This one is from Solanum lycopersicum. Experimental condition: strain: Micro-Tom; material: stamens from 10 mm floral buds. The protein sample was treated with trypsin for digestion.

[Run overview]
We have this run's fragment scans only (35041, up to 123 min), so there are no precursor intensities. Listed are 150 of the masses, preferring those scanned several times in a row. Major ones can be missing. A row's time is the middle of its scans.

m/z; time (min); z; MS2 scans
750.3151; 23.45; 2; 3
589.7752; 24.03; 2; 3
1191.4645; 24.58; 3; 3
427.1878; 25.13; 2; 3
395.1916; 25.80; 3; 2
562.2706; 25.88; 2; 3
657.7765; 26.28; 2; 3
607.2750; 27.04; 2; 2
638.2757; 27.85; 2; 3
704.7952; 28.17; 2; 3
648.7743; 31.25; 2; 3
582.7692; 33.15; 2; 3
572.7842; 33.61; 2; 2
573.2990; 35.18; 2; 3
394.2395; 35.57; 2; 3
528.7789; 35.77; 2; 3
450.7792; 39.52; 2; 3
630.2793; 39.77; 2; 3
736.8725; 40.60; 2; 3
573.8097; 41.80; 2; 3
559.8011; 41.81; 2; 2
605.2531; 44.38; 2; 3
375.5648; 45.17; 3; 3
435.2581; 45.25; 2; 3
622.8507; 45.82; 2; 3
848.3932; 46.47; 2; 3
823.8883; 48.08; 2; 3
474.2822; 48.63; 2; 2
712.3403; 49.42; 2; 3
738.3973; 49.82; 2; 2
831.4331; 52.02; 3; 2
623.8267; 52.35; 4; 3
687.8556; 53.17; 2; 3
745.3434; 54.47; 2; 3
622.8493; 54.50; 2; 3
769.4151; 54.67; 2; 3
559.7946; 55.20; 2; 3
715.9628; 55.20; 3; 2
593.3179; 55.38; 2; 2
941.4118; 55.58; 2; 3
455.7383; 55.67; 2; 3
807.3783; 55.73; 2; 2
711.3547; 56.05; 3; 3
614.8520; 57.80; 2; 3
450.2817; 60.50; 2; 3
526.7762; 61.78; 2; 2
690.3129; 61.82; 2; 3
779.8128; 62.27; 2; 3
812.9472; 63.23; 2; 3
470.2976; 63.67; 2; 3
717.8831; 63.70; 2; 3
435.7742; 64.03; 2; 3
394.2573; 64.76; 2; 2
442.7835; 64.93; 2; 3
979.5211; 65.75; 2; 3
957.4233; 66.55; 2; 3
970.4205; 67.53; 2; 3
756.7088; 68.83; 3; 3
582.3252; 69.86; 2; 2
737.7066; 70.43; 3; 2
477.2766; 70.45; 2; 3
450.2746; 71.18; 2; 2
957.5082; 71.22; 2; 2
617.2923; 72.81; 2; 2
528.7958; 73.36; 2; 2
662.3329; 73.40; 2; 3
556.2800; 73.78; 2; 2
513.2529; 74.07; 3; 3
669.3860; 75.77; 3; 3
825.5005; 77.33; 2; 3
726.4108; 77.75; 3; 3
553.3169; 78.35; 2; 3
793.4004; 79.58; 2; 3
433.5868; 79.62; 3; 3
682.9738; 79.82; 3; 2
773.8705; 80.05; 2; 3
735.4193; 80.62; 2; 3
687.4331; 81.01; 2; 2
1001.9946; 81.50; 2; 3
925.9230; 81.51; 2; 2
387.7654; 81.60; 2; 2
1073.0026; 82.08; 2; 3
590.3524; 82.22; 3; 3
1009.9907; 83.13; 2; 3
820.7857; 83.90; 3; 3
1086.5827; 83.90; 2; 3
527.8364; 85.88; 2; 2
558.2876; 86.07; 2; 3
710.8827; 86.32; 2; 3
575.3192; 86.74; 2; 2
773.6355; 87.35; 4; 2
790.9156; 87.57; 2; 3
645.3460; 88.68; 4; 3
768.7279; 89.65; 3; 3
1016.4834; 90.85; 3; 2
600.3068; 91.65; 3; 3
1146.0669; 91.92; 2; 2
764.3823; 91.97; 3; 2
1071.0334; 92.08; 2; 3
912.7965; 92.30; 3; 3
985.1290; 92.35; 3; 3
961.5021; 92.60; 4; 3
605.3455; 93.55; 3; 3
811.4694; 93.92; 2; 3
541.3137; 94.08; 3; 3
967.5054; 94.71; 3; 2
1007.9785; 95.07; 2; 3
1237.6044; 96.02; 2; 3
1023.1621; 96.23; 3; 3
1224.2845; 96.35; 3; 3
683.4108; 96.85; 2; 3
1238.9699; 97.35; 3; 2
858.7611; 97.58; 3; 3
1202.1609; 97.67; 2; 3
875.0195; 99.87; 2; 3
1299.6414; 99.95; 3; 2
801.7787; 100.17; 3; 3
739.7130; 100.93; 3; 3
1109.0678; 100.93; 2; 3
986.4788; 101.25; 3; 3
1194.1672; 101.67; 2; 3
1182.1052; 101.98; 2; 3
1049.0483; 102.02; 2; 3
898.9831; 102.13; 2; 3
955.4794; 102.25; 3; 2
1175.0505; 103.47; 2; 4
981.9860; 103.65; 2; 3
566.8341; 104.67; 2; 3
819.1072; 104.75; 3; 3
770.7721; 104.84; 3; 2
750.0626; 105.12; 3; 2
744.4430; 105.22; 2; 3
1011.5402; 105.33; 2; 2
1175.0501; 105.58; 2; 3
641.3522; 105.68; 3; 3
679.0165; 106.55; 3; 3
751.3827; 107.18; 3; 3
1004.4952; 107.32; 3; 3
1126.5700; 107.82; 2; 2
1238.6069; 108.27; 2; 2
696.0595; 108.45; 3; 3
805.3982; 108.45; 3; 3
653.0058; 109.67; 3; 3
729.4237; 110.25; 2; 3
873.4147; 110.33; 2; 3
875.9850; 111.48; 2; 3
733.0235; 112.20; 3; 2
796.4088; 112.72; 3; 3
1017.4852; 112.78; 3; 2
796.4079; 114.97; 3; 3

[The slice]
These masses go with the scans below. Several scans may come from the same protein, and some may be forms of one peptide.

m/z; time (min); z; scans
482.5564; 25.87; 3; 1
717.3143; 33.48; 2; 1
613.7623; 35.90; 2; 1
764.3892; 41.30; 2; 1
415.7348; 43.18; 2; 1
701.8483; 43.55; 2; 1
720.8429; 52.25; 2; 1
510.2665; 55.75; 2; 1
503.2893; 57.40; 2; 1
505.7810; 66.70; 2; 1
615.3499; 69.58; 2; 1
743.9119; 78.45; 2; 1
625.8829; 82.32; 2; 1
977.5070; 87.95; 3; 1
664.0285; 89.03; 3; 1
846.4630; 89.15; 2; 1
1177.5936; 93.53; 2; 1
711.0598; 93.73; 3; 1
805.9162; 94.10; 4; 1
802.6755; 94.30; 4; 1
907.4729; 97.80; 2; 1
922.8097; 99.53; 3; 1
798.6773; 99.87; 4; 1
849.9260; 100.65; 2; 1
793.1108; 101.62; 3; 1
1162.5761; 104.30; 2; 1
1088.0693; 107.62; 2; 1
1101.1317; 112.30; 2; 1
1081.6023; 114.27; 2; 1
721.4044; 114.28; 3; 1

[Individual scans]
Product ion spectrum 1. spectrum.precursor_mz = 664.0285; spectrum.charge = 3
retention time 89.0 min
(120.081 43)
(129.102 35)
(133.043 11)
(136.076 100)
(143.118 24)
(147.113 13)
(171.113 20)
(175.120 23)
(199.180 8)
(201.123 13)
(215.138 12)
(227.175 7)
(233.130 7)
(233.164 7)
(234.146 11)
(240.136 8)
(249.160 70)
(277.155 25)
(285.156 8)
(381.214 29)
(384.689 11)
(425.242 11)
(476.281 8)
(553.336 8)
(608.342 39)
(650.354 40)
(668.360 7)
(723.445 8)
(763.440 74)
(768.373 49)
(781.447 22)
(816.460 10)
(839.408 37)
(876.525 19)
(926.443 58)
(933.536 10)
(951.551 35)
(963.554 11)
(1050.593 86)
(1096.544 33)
ID: EVKPDVLLGLSAC(cam)GGLFSK
Match probability: 0.99
Peak annotations: 147.113 -> y1; 234.146 -> y2; 381.214 -> y3; 608.342 -> y6; 768.373 -> y7; 384.689 -> y7++; 839.408 -> y8; 926.443 -> y9; 1096.544 -> y11; 668.360 -> b6; 781.447 -> b7; 951.551 -> b9; 476.281 -> b9++; 129.102 -> y1-H2O; 650.354 -> b6-H2O; 763.440 -> b7-H2O; 876.525 -> b8-H2O; 933.536 -> b9-H2O; 201.123 -> a2; 143.118 -> int LG-CO; 171.113 -> int LG; 199.180 -> int LL-CO; 227.175 -> int LL; 425.242 -> int PDVL; 120.081 -> imm. F; 133.043 -> imm. C(cam)

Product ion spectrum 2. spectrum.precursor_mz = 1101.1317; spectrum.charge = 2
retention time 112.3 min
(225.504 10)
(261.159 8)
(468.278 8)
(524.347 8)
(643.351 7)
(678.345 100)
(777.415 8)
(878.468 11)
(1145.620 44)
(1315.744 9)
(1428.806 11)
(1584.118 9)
ID: FIITANLLGLPAVTVPVGYDK
Match probability: 0.90
Peak annotations: 678.345 -> y6; 777.415 -> y7; 878.468 -> y8; 1145.620 -> y11; 1428.806 -> y14; 261.159 -> b2; 643.351 -> b6-NH3; 468.278 -> int PAVTV

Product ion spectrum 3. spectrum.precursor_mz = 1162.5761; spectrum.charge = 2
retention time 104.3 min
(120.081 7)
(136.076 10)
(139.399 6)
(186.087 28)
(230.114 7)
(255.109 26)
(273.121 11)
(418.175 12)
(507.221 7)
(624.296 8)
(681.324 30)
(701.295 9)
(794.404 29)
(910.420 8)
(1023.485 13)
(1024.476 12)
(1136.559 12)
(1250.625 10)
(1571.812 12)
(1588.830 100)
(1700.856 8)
ID: NASYATQPLELLNDLGFENSK
Match probability: 0.90
Peak annotations: 624.296 -> y5; 681.324 -> y6; 794.404 -> y7; 1023.485 -> y9; 1136.559 -> y10; 1588.830 -> y14; 186.087 -> b2; 273.121 -> b3; 507.221 -> b5; 1700.856 -> b16; 1571.812 -> y14-NH3; 255.109 -> b3-H2O; 418.175 -> b4-H2O; 230.114 -> int TQ; 120.081 -> imm. F; 136.076 -> imm. Y

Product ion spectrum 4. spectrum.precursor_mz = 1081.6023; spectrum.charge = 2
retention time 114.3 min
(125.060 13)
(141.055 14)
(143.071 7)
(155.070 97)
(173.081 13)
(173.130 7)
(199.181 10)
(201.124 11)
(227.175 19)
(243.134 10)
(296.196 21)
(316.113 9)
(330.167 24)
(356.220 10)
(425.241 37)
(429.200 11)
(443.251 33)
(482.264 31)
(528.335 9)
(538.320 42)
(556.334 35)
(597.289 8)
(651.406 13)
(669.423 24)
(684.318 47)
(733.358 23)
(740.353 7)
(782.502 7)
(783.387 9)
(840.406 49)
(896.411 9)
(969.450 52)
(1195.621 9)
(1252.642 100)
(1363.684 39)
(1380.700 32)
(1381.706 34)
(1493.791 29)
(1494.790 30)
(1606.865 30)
ID: ILSLELLQGLLEGVSDSFTK
Match probability: 0.80
Alternatives: ILSELLLQGLLEGVSDSFTK (prob. 0.15)
These differ by one swap of neighbours.
Peak annotations (first sequence): 482.264 -> y4; 597.289 -> y5; 684.318 -> y6; 783.387 -> y7; 840.406 -> y8; 969.450 -> y9; 1195.621 -> y11; 1252.642 -> y12; 1380.700 -> y13; 1493.791 -> y14; 1606.865 -> y15; 227.175 -> b2; 556.334 -> b5; 669.423 -> b6; 782.502 -> b7; 1363.684 -> y13-NH3; 296.196 -> b3-H2O; 538.320 -> b5-H2O; 651.406 -> b6-H2O; 199.181 -> a2; 528.335 -> a5; 173.130 -> int LS-CO; 201.124 -> int LS; 243.134 -> int LE; 330.167 -> int SLE; 356.220 -> int LEL; 443.251 -> int LSLE; 1381.706 -> y13 isotope; 1494.790 -> y14 isotope

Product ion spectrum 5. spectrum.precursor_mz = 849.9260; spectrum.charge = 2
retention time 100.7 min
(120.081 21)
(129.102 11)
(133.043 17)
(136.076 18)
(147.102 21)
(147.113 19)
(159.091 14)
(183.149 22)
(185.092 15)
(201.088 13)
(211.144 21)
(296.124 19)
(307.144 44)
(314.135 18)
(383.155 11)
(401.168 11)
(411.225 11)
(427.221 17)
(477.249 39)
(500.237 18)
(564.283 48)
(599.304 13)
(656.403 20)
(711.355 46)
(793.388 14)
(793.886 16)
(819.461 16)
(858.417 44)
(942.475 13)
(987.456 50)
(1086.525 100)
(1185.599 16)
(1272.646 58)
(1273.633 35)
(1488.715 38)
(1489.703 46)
ID: LPSESVVEFFSGLC(cam)K
Match probability: 0.99
Peak annotations: 147.113 -> y1; 307.144 -> y2; 477.249 -> y4; 564.283 -> y5; 711.355 -> y6; 858.417 -> y7; 987.456 -> y8; 1086.525 -> y9; 1185.599 -> y10; 1272.646 -> y11; 1488.715 -> y13; 793.388 -> y14++; 211.144 -> b2; 427.221 -> b4; 129.102 -> y1-H2O; 183.149 -> a2; 185.092 -> int PS; 296.124 -> int PSE-H2O; 314.135 -> int PSE; 401.168 -> int PSES; 500.237 -> int PSESV; 599.304 -> int PSESVV; 120.081 -> imm. F; 133.043 -> imm. C(cam); 793.886 -> y14++ isotope

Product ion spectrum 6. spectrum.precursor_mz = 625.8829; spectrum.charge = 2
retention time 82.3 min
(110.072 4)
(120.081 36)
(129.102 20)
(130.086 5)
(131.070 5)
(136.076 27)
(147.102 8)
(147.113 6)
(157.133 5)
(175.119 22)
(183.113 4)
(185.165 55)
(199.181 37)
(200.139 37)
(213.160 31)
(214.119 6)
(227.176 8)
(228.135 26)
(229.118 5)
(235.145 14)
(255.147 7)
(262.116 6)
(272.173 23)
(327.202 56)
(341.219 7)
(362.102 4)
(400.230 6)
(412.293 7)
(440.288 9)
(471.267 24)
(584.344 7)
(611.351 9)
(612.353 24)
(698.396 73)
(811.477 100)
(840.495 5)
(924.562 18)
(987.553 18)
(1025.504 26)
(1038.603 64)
ID: LVNILNLAQPR
Match probability: 0.99
Peak annotations: 175.119 -> y1; 272.173 -> y2; 400.230 -> y3; 471.267 -> y4; 698.396 -> y6; 811.477 -> y7; 924.562 -> y8; 1038.603 -> y9; 213.160 -> b2; 327.202 -> b3; 440.288 -> b4; 255.147 -> y2-NH3; 185.165 -> a2; 412.293 -> a4; 199.181 -> int IL-CO; 200.139 -> int NI-CO; 214.119 -> int VN; 227.176 -> int IL; 228.135 -> int NI; 341.219 -> int NIL

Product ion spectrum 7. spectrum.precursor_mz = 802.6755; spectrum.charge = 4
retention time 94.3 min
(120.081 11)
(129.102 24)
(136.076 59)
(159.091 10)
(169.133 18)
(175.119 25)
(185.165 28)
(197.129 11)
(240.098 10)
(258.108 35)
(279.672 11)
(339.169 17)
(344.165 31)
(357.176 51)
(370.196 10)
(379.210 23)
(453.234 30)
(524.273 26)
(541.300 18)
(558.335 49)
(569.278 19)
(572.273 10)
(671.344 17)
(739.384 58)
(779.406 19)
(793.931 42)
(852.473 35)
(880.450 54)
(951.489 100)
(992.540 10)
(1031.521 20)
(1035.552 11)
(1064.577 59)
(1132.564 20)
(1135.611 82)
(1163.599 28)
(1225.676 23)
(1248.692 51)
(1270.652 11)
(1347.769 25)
ID: VLPVM(ox)IDVGTDNENLLKDPLYLGLQEHR
Match probability: 0.60
Peak annotations: 175.119 -> y1; 569.278 -> y4; 739.384 -> y6; 370.196 -> y6++; 852.473 -> y7; 1225.676 -> y10; 1270.652 -> b12; 1031.521 -> b19-H2O++; 185.165 -> a2; 339.169 -> int ENL-H2O; 344.165 -> int PVM(ox); 357.176 -> int ENL; 572.273 -> int PVM(ox)ID; 671.344 -> int PVM(ox)IDV; 136.076 -> imm. Y

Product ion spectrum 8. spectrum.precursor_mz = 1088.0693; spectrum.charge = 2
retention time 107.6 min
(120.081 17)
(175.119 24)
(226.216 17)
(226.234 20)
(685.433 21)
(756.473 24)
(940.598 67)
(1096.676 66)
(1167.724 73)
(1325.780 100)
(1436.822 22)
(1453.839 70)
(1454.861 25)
ID: MFNDDVQGTAGVAIAGLLGAVR
Match probability: 0.90
Peak annotations: 175.119 -> y1; 685.433 -> y7; 756.473 -> y8; 940.598 -> y10; 1096.676 -> y12; 1167.724 -> y13; 1325.780 -> y15; 1453.839 -> y16; 1436.822 -> y16-NH3; 120.081 -> imm. F

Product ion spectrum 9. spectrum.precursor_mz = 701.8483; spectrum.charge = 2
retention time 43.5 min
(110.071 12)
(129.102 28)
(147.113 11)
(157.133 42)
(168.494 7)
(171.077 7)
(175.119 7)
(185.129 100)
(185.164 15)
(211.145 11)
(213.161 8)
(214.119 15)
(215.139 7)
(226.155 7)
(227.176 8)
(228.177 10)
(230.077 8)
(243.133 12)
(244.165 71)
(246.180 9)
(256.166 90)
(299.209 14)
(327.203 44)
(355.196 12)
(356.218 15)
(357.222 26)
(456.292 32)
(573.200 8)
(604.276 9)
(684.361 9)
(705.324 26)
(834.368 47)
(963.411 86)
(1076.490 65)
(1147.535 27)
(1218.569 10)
ID: LAAAIEETC(cam)AEPK
Match probability: 0.99
Peak annotations: 147.113 -> y1; 244.165 -> y2; 604.276 -> y5; 705.324 -> y6; 834.368 -> y7; 963.411 -> y8; 1076.490 -> y9; 1147.535 -> y10; 1218.569 -> y11; 185.129 -> b2; 256.166 -> b3; 327.203 -> b4; 129.102 -> y1-H2O; 226.155 -> y2-H2O; 355.196 -> y3-H2O; 157.133 -> a2; 299.209 -> a4; 214.119 -> int AAA; 215.139 -> int IE-CO; 243.133 -> int IE

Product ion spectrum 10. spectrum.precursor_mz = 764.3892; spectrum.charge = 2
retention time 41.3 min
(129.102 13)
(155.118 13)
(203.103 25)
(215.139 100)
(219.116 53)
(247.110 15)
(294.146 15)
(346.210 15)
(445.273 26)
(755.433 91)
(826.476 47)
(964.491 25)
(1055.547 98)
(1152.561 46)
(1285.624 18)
ID: EITEGGDAPNVVQAK
Match probability: 0.90
Peak annotations: 346.210 -> y3; 445.273 -> y4; 755.433 -> y7; 826.476 -> y8; 1055.547 -> y11; 1285.624 -> y13; 129.102 -> y1-H2O; 215.139 -> a2

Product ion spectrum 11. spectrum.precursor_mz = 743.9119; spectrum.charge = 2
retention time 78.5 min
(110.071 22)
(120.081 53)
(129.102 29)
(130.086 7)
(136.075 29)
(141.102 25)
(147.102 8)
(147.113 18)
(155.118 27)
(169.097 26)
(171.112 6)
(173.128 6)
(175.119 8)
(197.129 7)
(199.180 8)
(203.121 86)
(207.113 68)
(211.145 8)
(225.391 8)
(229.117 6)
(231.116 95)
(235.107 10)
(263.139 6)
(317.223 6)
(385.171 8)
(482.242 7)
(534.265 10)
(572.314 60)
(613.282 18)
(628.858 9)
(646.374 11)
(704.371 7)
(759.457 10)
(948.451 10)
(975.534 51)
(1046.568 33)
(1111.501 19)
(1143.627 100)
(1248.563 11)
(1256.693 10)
ID: VMLPASEIDLTAVK
Match probability: 0.99
Peak annotations: 147.113 -> y1; 317.223 -> y3; 646.374 -> y6; 759.457 -> y7; 975.534 -> y9; 1046.568 -> y10; 1143.627 -> y11; 572.314 -> y11++; 1256.693 -> y12; 628.858 -> y12++; 231.116 -> b2; 129.102 -> y1-H2O; 130.086 -> y1-NH3; 203.121 -> a2; 141.102 -> int PA-CO; 169.097 -> int PA; 171.112 -> int AV; 211.145 -> int LP; 229.117 -> int ID; 385.171 -> int PASE; 613.282 -> int PASEID

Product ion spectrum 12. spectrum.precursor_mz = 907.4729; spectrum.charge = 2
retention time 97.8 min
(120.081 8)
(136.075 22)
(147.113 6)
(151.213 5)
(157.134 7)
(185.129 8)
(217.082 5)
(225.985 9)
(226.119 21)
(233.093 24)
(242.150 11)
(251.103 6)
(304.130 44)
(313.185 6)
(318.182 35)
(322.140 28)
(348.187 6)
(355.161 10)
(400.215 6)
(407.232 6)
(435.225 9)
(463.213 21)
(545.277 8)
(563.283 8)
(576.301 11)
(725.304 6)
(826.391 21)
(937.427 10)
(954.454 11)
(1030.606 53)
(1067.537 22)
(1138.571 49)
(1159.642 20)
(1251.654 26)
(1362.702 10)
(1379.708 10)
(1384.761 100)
ID: YSALQIAIQSYIDNSK
Match probability: 0.99
Peak annotations: 147.113 -> y1; 348.187 -> y3; 463.213 -> y4; 576.301 -> y5; 826.391 -> y7; 954.454 -> y8; 1067.537 -> y9; 1138.571 -> y10; 1251.654 -> y11; 1379.708 -> y12; 251.103 -> b2; 322.140 -> b3; 435.225 -> b4; 563.283 -> b5; 937.427 -> y8-NH3; 1362.702 -> y12-NH3; 233.093 -> b2-H2O; 304.130 -> b3-H2O; 545.277 -> b5-H2O; 407.232 -> a4; 157.134 -> int AL-CO; 185.129 -> int AL; 242.150 -> int LQ; 313.185 -> int ALQ; 136.075 -> imm. Y

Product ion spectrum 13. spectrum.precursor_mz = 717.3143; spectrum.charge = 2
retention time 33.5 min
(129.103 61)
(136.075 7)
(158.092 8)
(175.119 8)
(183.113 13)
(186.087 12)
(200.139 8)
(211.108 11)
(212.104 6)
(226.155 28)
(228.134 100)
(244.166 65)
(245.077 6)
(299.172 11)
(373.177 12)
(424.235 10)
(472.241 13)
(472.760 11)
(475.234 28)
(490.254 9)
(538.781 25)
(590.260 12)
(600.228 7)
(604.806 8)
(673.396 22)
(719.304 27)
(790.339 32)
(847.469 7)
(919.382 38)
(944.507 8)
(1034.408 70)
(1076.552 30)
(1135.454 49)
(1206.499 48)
ID: INATDEAEDC(cam)APK
Match probability: 0.99
Peak annotations: 244.166 -> y2; 475.234 -> y4; 590.260 -> y5; 719.304 -> y6; 790.339 -> y7; 919.382 -> y8; 1034.408 -> y9; 1135.454 -> y10; 1206.499 -> y11; 228.134 -> b2; 299.172 -> b3; 129.103 -> y1-H2O; 226.155 -> y2-H2O; 211.108 -> b2-NH3; 200.139 -> a2; 158.092 -> int NA-CO; 186.087 -> int NA; 245.077 -> int DE

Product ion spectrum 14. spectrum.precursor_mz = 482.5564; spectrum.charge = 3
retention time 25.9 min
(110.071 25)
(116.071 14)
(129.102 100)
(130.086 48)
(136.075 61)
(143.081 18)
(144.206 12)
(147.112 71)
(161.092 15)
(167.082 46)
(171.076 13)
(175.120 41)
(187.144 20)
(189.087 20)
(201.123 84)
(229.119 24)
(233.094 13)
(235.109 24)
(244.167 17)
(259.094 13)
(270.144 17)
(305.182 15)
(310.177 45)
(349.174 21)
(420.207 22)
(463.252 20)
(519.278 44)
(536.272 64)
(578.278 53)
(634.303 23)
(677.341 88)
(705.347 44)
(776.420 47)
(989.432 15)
ID: VEEVSHNDPEYK
Match probability: 0.90
Peak annotations: 147.112 -> y1; 310.177 -> y2; 536.272 -> y4; 989.432 -> y8; 229.119 -> b2; 129.102 -> y1-H2O; 130.086 -> y1-NH3; 201.123 -> a2; 110.071 -> imm. H; 136.075 -> imm. Y

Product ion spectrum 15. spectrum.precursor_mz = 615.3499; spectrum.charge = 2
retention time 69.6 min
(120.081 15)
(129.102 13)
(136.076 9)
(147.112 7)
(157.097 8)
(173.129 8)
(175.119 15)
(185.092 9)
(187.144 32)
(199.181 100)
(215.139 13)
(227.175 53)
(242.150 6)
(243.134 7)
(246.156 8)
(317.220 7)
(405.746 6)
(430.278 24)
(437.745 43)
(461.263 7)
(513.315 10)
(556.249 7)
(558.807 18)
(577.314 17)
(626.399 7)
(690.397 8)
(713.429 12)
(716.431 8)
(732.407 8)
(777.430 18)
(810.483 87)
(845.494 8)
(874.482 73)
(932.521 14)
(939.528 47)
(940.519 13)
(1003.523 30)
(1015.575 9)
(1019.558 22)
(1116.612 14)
ID: IPSSLC(cam)GVVGLK
Match probability: 0.90
Peak annotations: 147.112 -> y1; 317.220 -> y3; 732.407 -> y7; 845.494 -> y8; 932.521 -> y9; 1019.558 -> y10; 1116.612 -> y11; 558.807 -> y11++; 129.102 -> y1-H2O

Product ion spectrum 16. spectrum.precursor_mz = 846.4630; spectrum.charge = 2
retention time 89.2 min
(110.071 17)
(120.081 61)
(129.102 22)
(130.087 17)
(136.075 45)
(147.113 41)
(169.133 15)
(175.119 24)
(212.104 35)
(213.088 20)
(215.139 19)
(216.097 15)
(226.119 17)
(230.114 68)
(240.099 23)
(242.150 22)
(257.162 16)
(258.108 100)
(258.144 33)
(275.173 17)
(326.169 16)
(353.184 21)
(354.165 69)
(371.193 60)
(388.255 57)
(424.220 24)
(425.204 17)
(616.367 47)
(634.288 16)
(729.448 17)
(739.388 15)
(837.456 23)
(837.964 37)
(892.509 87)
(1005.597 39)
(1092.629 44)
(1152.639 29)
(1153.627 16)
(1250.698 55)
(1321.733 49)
ID: QELAGTSIYLDILQK
Match probability: 0.99
Peak annotations: 147.113 -> y1; 275.173 -> y2; 388.255 -> y3; 616.367 -> y5; 729.448 -> y6; 892.509 -> y7; 1005.597 -> y8; 1092.629 -> y9; 1250.698 -> y11; 1321.733 -> y12; 258.108 -> b2; 371.193 -> b3; 129.102 -> y1-H2O; 130.087 -> y1-NH3; 257.162 -> y2-H2O; 258.144 -> y2-NH3; 240.099 -> b2-H2O; 353.184 -> b3-H2O; 354.165 -> b3-NH3; 424.220 -> b4-H2O; 425.204 -> b4-NH3; 230.114 -> a2; 837.456 -> parent-H2O++; 242.150 -> int LQ; 136.075 -> imm. Y; 837.964 -> parent-H2O++ isotope

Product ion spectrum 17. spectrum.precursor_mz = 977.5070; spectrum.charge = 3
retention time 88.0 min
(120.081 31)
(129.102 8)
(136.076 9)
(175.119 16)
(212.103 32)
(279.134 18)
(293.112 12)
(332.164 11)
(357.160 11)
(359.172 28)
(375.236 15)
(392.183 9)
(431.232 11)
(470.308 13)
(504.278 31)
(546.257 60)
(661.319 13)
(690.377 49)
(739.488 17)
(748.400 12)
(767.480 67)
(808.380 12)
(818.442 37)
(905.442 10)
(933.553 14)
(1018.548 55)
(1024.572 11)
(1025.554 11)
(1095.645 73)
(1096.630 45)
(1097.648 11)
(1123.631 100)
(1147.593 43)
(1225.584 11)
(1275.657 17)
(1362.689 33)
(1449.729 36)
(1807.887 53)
ID: ISLRPSLPC(cam)VPNFSSQESLQSVESLR
Match probability: 0.99
Peak annotations: 175.119 -> y1; 375.236 -> y3; 504.278 -> y4; 690.377 -> y6; 818.442 -> y7; 1018.548 -> y9; 1147.593 -> y10; 1275.657 -> y11; 1362.689 -> y12; 1449.729 -> y13; 1807.887 -> y16; 470.308 -> b4; 767.480 -> b7; 1024.572 -> b9; 1123.631 -> b10; 739.488 -> a7; 212.103 -> int PN; 357.160 -> int PC(cam)V; 359.172 -> int PNF; 120.081 -> imm. F

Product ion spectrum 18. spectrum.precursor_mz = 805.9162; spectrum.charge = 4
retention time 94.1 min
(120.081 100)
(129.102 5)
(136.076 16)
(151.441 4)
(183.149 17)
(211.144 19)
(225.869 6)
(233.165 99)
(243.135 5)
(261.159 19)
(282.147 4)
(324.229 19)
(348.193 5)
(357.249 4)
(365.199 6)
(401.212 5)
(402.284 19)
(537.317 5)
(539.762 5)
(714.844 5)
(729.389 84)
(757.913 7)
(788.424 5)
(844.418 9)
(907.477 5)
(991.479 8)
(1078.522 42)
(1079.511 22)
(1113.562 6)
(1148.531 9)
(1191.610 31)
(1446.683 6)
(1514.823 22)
ID: FISAIEEFNNKNPTTPLLISFDPDDVRK
Match probability: 0.90
Peak annotations: 402.284 -> y3; 729.389 -> y6; 365.199 -> y6++; 844.418 -> y7; 282.147 -> y7+++; 991.479 -> y8; 1078.522 -> y9; 539.762 -> y9++; 1191.610 -> y10; 1514.823 -> y13; 757.913 -> y13++; 907.477 -> y16++; 261.159 -> b2; 348.193 -> b3; 129.102 -> y1-H2O; 401.212 -> b4-H2O; 1148.531 -> b10-NH3; 233.165 -> a2; 183.149 -> int PL-CO; 211.144 -> int PL; 243.135 -> int IE; 324.229 -> int PLL; 120.081 -> imm. F

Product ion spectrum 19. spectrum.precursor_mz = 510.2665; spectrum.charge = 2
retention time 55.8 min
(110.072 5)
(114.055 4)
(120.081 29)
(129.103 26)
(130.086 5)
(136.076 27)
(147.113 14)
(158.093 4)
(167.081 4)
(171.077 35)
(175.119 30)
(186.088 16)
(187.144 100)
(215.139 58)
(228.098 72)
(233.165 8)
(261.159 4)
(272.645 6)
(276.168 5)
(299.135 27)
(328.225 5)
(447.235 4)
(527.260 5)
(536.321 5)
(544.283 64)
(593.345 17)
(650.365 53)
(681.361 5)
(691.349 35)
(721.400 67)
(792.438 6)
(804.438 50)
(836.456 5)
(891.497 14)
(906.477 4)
ID: (ac)-AGGAAGGFITR
Match probability: 0.99
Peak annotations: 175.119 -> y1; 276.168 -> y2; 536.321 -> y4; 593.345 -> y5; 650.365 -> y6; 721.400 -> y7; 792.438 -> y8; 906.477 -> y10; 114.055 -> b1; 171.077 -> b2; 228.098 -> b3; 299.135 -> b4; 158.093 -> y1-NH3; 186.088 -> int GGA; 187.144 -> int IT-CO; 215.139 -> int IT; 233.165 -> int FI-CO; 261.159 -> int FI; 120.081 -> imm. F

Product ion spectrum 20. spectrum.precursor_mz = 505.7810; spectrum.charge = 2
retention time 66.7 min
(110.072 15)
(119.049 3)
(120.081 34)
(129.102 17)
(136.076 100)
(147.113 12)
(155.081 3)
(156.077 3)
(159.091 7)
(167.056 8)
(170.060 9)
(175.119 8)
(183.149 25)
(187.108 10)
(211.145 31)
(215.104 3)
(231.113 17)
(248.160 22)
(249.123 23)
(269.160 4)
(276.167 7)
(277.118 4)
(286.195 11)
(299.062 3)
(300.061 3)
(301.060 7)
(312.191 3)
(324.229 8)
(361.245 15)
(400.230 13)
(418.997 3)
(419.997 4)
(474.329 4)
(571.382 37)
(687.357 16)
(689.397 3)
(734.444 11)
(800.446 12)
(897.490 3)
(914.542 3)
ID: EFYPLITK
Match probability: 0.99
Peak annotations: 147.113 -> y1; 248.160 -> y2; 361.245 -> y3; 474.329 -> y4; 571.382 -> y5; 286.195 -> y5++; 734.444 -> y6; 277.118 -> b2; 129.102 -> y1-H2O; 249.123 -> a2; 183.149 -> int PL-CO; 211.145 -> int PL; 324.229 -> int PLI; 120.081 -> imm. F; 136.076 -> imm. Y

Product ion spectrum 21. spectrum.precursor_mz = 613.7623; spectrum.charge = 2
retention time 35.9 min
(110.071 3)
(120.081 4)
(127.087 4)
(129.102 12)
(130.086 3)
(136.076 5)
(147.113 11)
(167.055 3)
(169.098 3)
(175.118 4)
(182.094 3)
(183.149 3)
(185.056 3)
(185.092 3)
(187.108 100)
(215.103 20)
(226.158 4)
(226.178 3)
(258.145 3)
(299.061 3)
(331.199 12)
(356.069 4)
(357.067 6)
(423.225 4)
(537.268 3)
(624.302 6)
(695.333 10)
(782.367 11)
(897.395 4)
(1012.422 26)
ID: DVDDSASNFEK
Match probability: 0.99
Peak annotations: 147.113 -> y1; 423.225 -> y3; 537.268 -> y4; 624.302 -> y5; 695.333 -> y6; 782.367 -> y7; 897.395 -> y8; 1012.422 -> y9; 215.103 -> b2; 129.102 -> y1-H2O; 130.086 -> y1-NH3; 258.145 -> y2-H2O; 187.108 -> a2; 120.081 -> imm. F

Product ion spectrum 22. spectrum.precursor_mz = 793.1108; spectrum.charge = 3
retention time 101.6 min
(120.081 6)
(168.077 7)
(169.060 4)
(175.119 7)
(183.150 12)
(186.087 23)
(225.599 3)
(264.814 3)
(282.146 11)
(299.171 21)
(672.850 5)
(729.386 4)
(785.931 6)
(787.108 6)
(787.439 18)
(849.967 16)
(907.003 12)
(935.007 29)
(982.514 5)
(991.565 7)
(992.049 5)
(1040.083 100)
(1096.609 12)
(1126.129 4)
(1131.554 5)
ID: QGLPIGIQLIGRPWC(cam)EASILR
Match probability: 0.98
Peak annotations: 175.119 -> y1; 1131.554 -> y9; 672.850 -> y11++; 729.386 -> y12++; 785.931 -> y13++; 849.967 -> y14++; 935.007 -> y16++; 991.565 -> y17++; 1040.083 -> y18++; 1096.609 -> y19++; 186.087 -> b2; 299.171 -> b3; 168.077 -> b2-H2O; 169.060 -> b2-NH3; 282.146 -> b3-NH3; 787.108 -> parent-H2O+++; 787.439 -> parent-NH3+++

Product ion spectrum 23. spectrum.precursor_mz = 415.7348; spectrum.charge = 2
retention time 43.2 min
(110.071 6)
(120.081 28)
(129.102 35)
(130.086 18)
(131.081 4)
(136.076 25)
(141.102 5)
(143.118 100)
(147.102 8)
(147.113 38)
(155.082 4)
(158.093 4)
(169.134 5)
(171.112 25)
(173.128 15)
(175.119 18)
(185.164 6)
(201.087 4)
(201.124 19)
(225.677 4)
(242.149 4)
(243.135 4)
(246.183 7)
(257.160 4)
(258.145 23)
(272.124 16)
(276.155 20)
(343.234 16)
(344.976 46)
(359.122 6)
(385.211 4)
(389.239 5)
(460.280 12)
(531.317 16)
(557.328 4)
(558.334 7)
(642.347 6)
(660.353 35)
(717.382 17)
ID: GLEAALEK
Match probability: 0.98
Peak annotations: 147.113 -> y1; 276.155 -> y2; 389.239 -> y3; 460.280 -> y4; 531.317 -> y5; 660.353 -> y6; 171.112 -> b2; 129.102 -> y1-H2O; 130.086 -> y1-NH3; 258.145 -> y2-H2O; 257.160 -> y5-H2O++; 642.347 -> y6-H2O; 143.118 -> a2; 201.087 -> int EA; 243.135 -> int LE; 272.124 -> int EAA; 385.211 -> int LEAA

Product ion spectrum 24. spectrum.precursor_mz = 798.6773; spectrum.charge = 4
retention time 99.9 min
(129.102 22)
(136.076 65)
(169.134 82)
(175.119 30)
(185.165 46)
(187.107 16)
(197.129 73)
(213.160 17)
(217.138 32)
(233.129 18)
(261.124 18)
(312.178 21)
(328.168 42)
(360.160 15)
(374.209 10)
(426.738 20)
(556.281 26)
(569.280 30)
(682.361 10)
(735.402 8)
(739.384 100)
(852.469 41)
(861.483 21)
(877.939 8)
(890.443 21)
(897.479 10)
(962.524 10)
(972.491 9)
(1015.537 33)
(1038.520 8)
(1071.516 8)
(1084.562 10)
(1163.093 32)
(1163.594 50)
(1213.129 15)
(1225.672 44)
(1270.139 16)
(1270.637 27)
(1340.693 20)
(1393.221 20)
ID: VLPVMIDVGTDNENLLKDPLYLGLQEHR
Match probability: 0.90
Peak annotations: 175.119 -> y1; 312.178 -> y2; 569.280 -> y4; 682.361 -> y5; 739.384 -> y6; 852.469 -> y7; 426.738 -> y7++; 1015.537 -> y8; 1225.672 -> y10; 1340.693 -> y11; 1163.093 -> y20++; 1270.139 -> y22++; 213.160 -> b2; 185.165 -> a2; 169.134 -> int PV-CO; 197.129 -> int PV; 328.168 -> int PVM; 360.160 -> int MID; 374.209 -> int PLY; 556.281 -> int PVMID; 136.076 -> imm. Y; 1163.594 -> y20++ isotope; 1270.637 -> y22++ isotope

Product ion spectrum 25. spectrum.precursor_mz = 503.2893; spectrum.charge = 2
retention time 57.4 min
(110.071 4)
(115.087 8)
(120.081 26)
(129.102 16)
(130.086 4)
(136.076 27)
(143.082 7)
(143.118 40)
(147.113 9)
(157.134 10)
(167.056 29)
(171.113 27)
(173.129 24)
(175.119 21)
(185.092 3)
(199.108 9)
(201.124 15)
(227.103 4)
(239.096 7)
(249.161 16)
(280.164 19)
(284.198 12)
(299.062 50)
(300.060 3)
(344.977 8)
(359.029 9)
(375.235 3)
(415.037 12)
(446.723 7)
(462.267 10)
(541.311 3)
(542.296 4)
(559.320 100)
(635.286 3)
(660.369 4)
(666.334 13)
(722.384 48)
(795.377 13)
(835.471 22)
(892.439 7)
ID: GIIYPSISR
Match probability: 0.99
Peak annotations: 175.119 -> y1; 375.235 -> y3; 462.267 -> y4; 559.320 -> y5; 280.164 -> y5++; 722.384 -> y6; 835.471 -> y7; 171.113 -> b2; 284.198 -> b3; 541.311 -> y5-H2O; 542.296 -> y5-NH3; 143.118 -> a2; 173.129 -> int SI-CO; 185.092 -> int PS; 201.124 -> int SI; 136.076 -> imm. Y

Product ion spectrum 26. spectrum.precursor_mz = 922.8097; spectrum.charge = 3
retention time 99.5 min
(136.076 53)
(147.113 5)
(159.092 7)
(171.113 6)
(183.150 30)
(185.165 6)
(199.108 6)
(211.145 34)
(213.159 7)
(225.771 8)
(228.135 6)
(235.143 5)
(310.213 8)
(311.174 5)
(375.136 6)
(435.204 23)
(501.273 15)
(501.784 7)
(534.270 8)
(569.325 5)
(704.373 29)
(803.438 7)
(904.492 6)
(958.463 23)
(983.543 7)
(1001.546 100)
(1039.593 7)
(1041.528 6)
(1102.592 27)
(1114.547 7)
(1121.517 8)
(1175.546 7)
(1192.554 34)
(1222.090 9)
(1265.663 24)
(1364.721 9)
ID: VLMENIEEYAPIVYTPTVGLVC(cam)QK
Match probability: 0.99
Peak annotations: 147.113 -> y1; 435.204 -> y3; 534.270 -> y4; 704.373 -> y6; 803.438 -> y7; 904.492 -> y8; 1001.546 -> y9; 501.273 -> y9++; 1102.592 -> y10; 1265.663 -> y11; 1364.721 -> y12; 213.159 -> b2; 958.463 -> b8; 1121.517 -> b9; 1192.554 -> b10; 983.543 -> y9-H2O; 185.165 -> a2; 171.113 -> int GL; 183.150 -> int PI-CO; 199.108 -> int TP; 211.145 -> int PI; 228.135 -> int NI; 310.213 -> int PIV; 375.136 -> int MEN; 136.076 -> imm. Y

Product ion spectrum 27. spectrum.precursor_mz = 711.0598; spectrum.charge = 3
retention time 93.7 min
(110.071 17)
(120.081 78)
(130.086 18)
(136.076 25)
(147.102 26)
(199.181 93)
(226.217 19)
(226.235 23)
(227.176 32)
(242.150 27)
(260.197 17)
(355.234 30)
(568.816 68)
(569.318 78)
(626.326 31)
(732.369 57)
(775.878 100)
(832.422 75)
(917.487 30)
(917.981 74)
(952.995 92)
ID: ILAGLLSPDDGFLYVERPR
Match probability: 0.90
Peak annotations: 568.816 -> y9++; 626.326 -> y10++; 732.369 -> y12++; 775.878 -> y13++; 832.422 -> y14++; 917.487 -> y16++; 952.995 -> y17++; 227.176 -> b2; 355.234 -> b4; 199.181 -> a2; 242.150 -> int LAG; 120.081 -> imm. F; 136.076 -> imm. Y; 569.318 -> y9++ isotope

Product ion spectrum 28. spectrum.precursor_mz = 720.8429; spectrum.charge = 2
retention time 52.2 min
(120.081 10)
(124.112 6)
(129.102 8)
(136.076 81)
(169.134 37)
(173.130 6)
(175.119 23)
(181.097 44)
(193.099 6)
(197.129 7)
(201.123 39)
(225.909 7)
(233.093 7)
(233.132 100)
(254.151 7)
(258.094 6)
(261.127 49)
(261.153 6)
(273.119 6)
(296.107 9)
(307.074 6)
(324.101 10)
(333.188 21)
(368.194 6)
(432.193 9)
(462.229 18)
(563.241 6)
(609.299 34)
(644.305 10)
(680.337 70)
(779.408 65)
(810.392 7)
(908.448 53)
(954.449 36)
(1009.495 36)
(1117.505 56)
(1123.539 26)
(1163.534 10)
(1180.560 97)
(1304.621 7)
ID: M(ox)LGNTEVAFESAR
Match probability: 0.99
Peak annotations: 175.119 -> y1; 333.188 -> y3; 462.229 -> y4; 609.299 -> y5; 680.337 -> y6; 779.408 -> y7; 908.448 -> y8; 1009.495 -> y9; 1123.539 -> y10; 1180.560 -> y11; 261.127 -> b2; 432.193 -> b4; 1163.534 -> y11-NH3; 197.129 -> b2-CH4SO; 254.151 -> b3-CH4SO; 368.194 -> b4-CH4SO; 233.132 -> a2; 273.119 -> int GNT; 120.081 -> imm. F

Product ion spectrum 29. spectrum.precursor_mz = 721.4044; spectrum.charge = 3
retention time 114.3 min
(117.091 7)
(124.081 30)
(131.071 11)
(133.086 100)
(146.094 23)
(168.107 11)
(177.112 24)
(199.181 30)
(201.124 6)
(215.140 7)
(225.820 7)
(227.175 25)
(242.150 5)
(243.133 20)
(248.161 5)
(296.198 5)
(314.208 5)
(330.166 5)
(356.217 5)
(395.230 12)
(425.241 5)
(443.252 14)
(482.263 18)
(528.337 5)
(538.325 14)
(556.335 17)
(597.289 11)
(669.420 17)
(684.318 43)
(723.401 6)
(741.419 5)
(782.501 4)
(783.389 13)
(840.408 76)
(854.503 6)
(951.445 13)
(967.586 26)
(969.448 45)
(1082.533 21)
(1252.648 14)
ID: ILSLELLQGLLEGVSDSFTK
Match probability: 0.95
Peak annotations: 248.161 -> y2; 395.230 -> y3; 482.263 -> y4; 597.289 -> y5; 684.318 -> y6; 783.389 -> y7; 840.408 -> y8; 969.448 -> y9; 1082.533 -> y10; 1252.648 -> y12; 227.175 -> b2; 314.208 -> b3; 556.335 -> b5; 669.420 -> b6; 782.501 -> b7; 967.586 -> b9; 951.445 -> y9-H2O; 296.198 -> b3-H2O; 538.325 -> b5-H2O; 199.181 -> a2; 528.337 -> a5; 201.124 -> int LS; 215.140 -> int LE-CO; 242.150 -> int LQ; 243.133 -> int LE; 330.166 -> int SLE; 356.217 -> int LEL; 443.252 -> int LSLE

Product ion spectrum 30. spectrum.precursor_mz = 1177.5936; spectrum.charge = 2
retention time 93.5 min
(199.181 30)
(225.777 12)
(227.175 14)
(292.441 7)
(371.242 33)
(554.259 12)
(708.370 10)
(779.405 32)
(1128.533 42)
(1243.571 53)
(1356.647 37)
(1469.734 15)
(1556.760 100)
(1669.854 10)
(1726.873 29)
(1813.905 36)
ID: LLEGQSGISLIDSFDASSYPVR
Match probability: 0.99
Peak annotations: 371.242 -> y3; 708.370 -> y6; 779.405 -> y7; 1128.533 -> y10; 1243.571 -> y11; 1356.647 -> y12; 1469.734 -> y13; 1556.760 -> y14; 1669.854 -> y15; 1726.873 -> y16; 1813.905 -> y17; 227.175 -> b2; 199.181 -> a2

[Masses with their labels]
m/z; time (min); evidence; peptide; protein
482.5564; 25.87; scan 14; VEEVSHNDPEYK; SEC7 domain-containing protein (A0A3Q7J639)
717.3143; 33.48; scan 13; INATDEAEDC(cam)APK; SEC7 domain-containing protein (A0A3Q7J639)
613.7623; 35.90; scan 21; DVDDSASNFEK; SEC7 domain-containing protein (A0A3Q7J639)
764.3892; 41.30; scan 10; EITEGGDAPNVVQAK; SEC7 domain-containing protein (A0A3Q7J639)
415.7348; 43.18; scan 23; GLEAALEK; SEC7 domain-containing protein (A0A3Q7J639)
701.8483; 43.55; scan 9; LAAAIEETC(cam)AEPK; Amidase domain-containing protein (A0A3Q7FBW3)
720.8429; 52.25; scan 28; M(ox)LGNTEVAFESAR; Malic enzyme (A0A3Q7HIS1)
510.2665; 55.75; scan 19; (ac)-AGGAAGGFITR; SEC7 domain-containing protein (A0A3Q7J639)
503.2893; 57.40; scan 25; GIIYPSISR; Malic enzyme (A0A3Q7HIS1)
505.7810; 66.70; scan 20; EFYPLITK; SEC7 domain-containing protein (A0A3Q7J639)
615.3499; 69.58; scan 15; IPSSLC(cam)GVVGLK; Amidase domain-containing protein (A0A3Q7FBW3)
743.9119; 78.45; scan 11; VMLPASEIDLTAVK; Amidase domain-containing protein (A0A3Q7FBW3)
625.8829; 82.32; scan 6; LVNILNLAQPR; SEC7 domain-containing protein (A0A3Q7J639)
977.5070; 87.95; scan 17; ISLRPSLPC(cam)VPNFSSQESLQSVESLR; Amidase domain-containing protein (A0A3Q7FBW3)
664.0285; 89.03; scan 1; EVKPDVLLGLSAC(cam)GGLFSK; Malic enzyme (A0A3Q7HIS1)
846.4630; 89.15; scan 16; QELAGTSIYLDILQK; SEC7 domain-containing protein (A0A3Q7J639)
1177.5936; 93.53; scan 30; LLEGQSGISLIDSFDASSYPVR; 3-oxoacyl-[acyl-carrier-protein] synthase I, chloroplastic (A0A3Q7HV22)
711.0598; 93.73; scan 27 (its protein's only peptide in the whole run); ILAGLLSPDDGFLYVERPR; ABCI9 (rests on one peptide)
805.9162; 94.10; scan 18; FISAIEEFNNKNPTTPLLISFDPDDVRK; Amidase domain-containing protein (A0A3Q7FBW3)
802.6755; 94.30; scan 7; VLPVM(ox)IDVGTDNENLLKDPLYLGLQEHR (uncertain); Malic enzyme (A0A3Q7HIS1), if the peptide is right
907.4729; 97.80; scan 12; YSALQIAIQSYIDNSK; SEC7 domain-containing protein (A0A3Q7J639)
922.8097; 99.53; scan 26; VLMENIEEYAPIVYTPTVGLVC(cam)QK; Malic enzyme (A0A3Q7HIS1)
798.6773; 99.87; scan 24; VLPVMIDVGTDNENLLKDPLYLGLQEHR; Malic enzyme (A0A3Q7HIS1)
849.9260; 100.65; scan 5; LPSESVVEFFSGLC(cam)K; SEC7 domain-containing protein (A0A3Q7J639)
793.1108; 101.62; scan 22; QGLPIGIQLIGRPWC(cam)EASILR; Amidase domain-containing protein (A0A3Q7FBW3)
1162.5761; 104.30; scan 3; NASYATQPLELLNDLGFENSK; SEC7 domain-containing protein (A0A3Q7J639)
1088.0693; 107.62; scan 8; MFNDDVQGTAGVAIAGLLGAVR; Malic enzyme (A0A3Q7HIS1)
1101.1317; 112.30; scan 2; FIITANLLGLPAVTVPVGYDK; Amidase domain-containing protein (A0A3Q7FBW3)
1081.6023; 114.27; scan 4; ILSLELLQGLLEGVSDSFTK (uncertain); SEC7 domain-containing protein (A0A3Q7J639), if the peptide is right
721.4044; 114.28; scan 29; ILSLELLQGLLEGVSDSFTK; SEC7 domain-containing protein (A0A3Q7J639)

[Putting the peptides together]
- Scans 1, 8, 24, 25, 26 and 28: 6 peptides of Malic enzyme (LOC101246159, A0A3Q7HIS1). These scans cover residues 133-156, 232-259, 308-329, 366-378, 428-446 and 556-564 of its 626 residues. Scan 7 may belong here too.
- Scans 2, 9, 11, 15, 17, 18 and 22: 7 peptides of Amidase domain-containing protein (LOC101267850, A0A3Q7FBW3). These scans cover residues 6-19, 152-179, 308-319, 366-391 and 541-595 of its 608 residues.
- Scans 3, 5, 6, 10, 12, 13, 14, 16, 19, 20, 21, 23 and 29: 13 peptides of SEC7 domain-containing protein (LOC101256162, A0A3Q7J639). These scans cover residues 2-12, 26-41, 276-302, 323-330, 381-400, 583-593, 752-764, 804-814, 1008-1022, 1400-1420, 1611-1625 and 1737-1744 of its 1770 residues. Scan 4 may belong here too.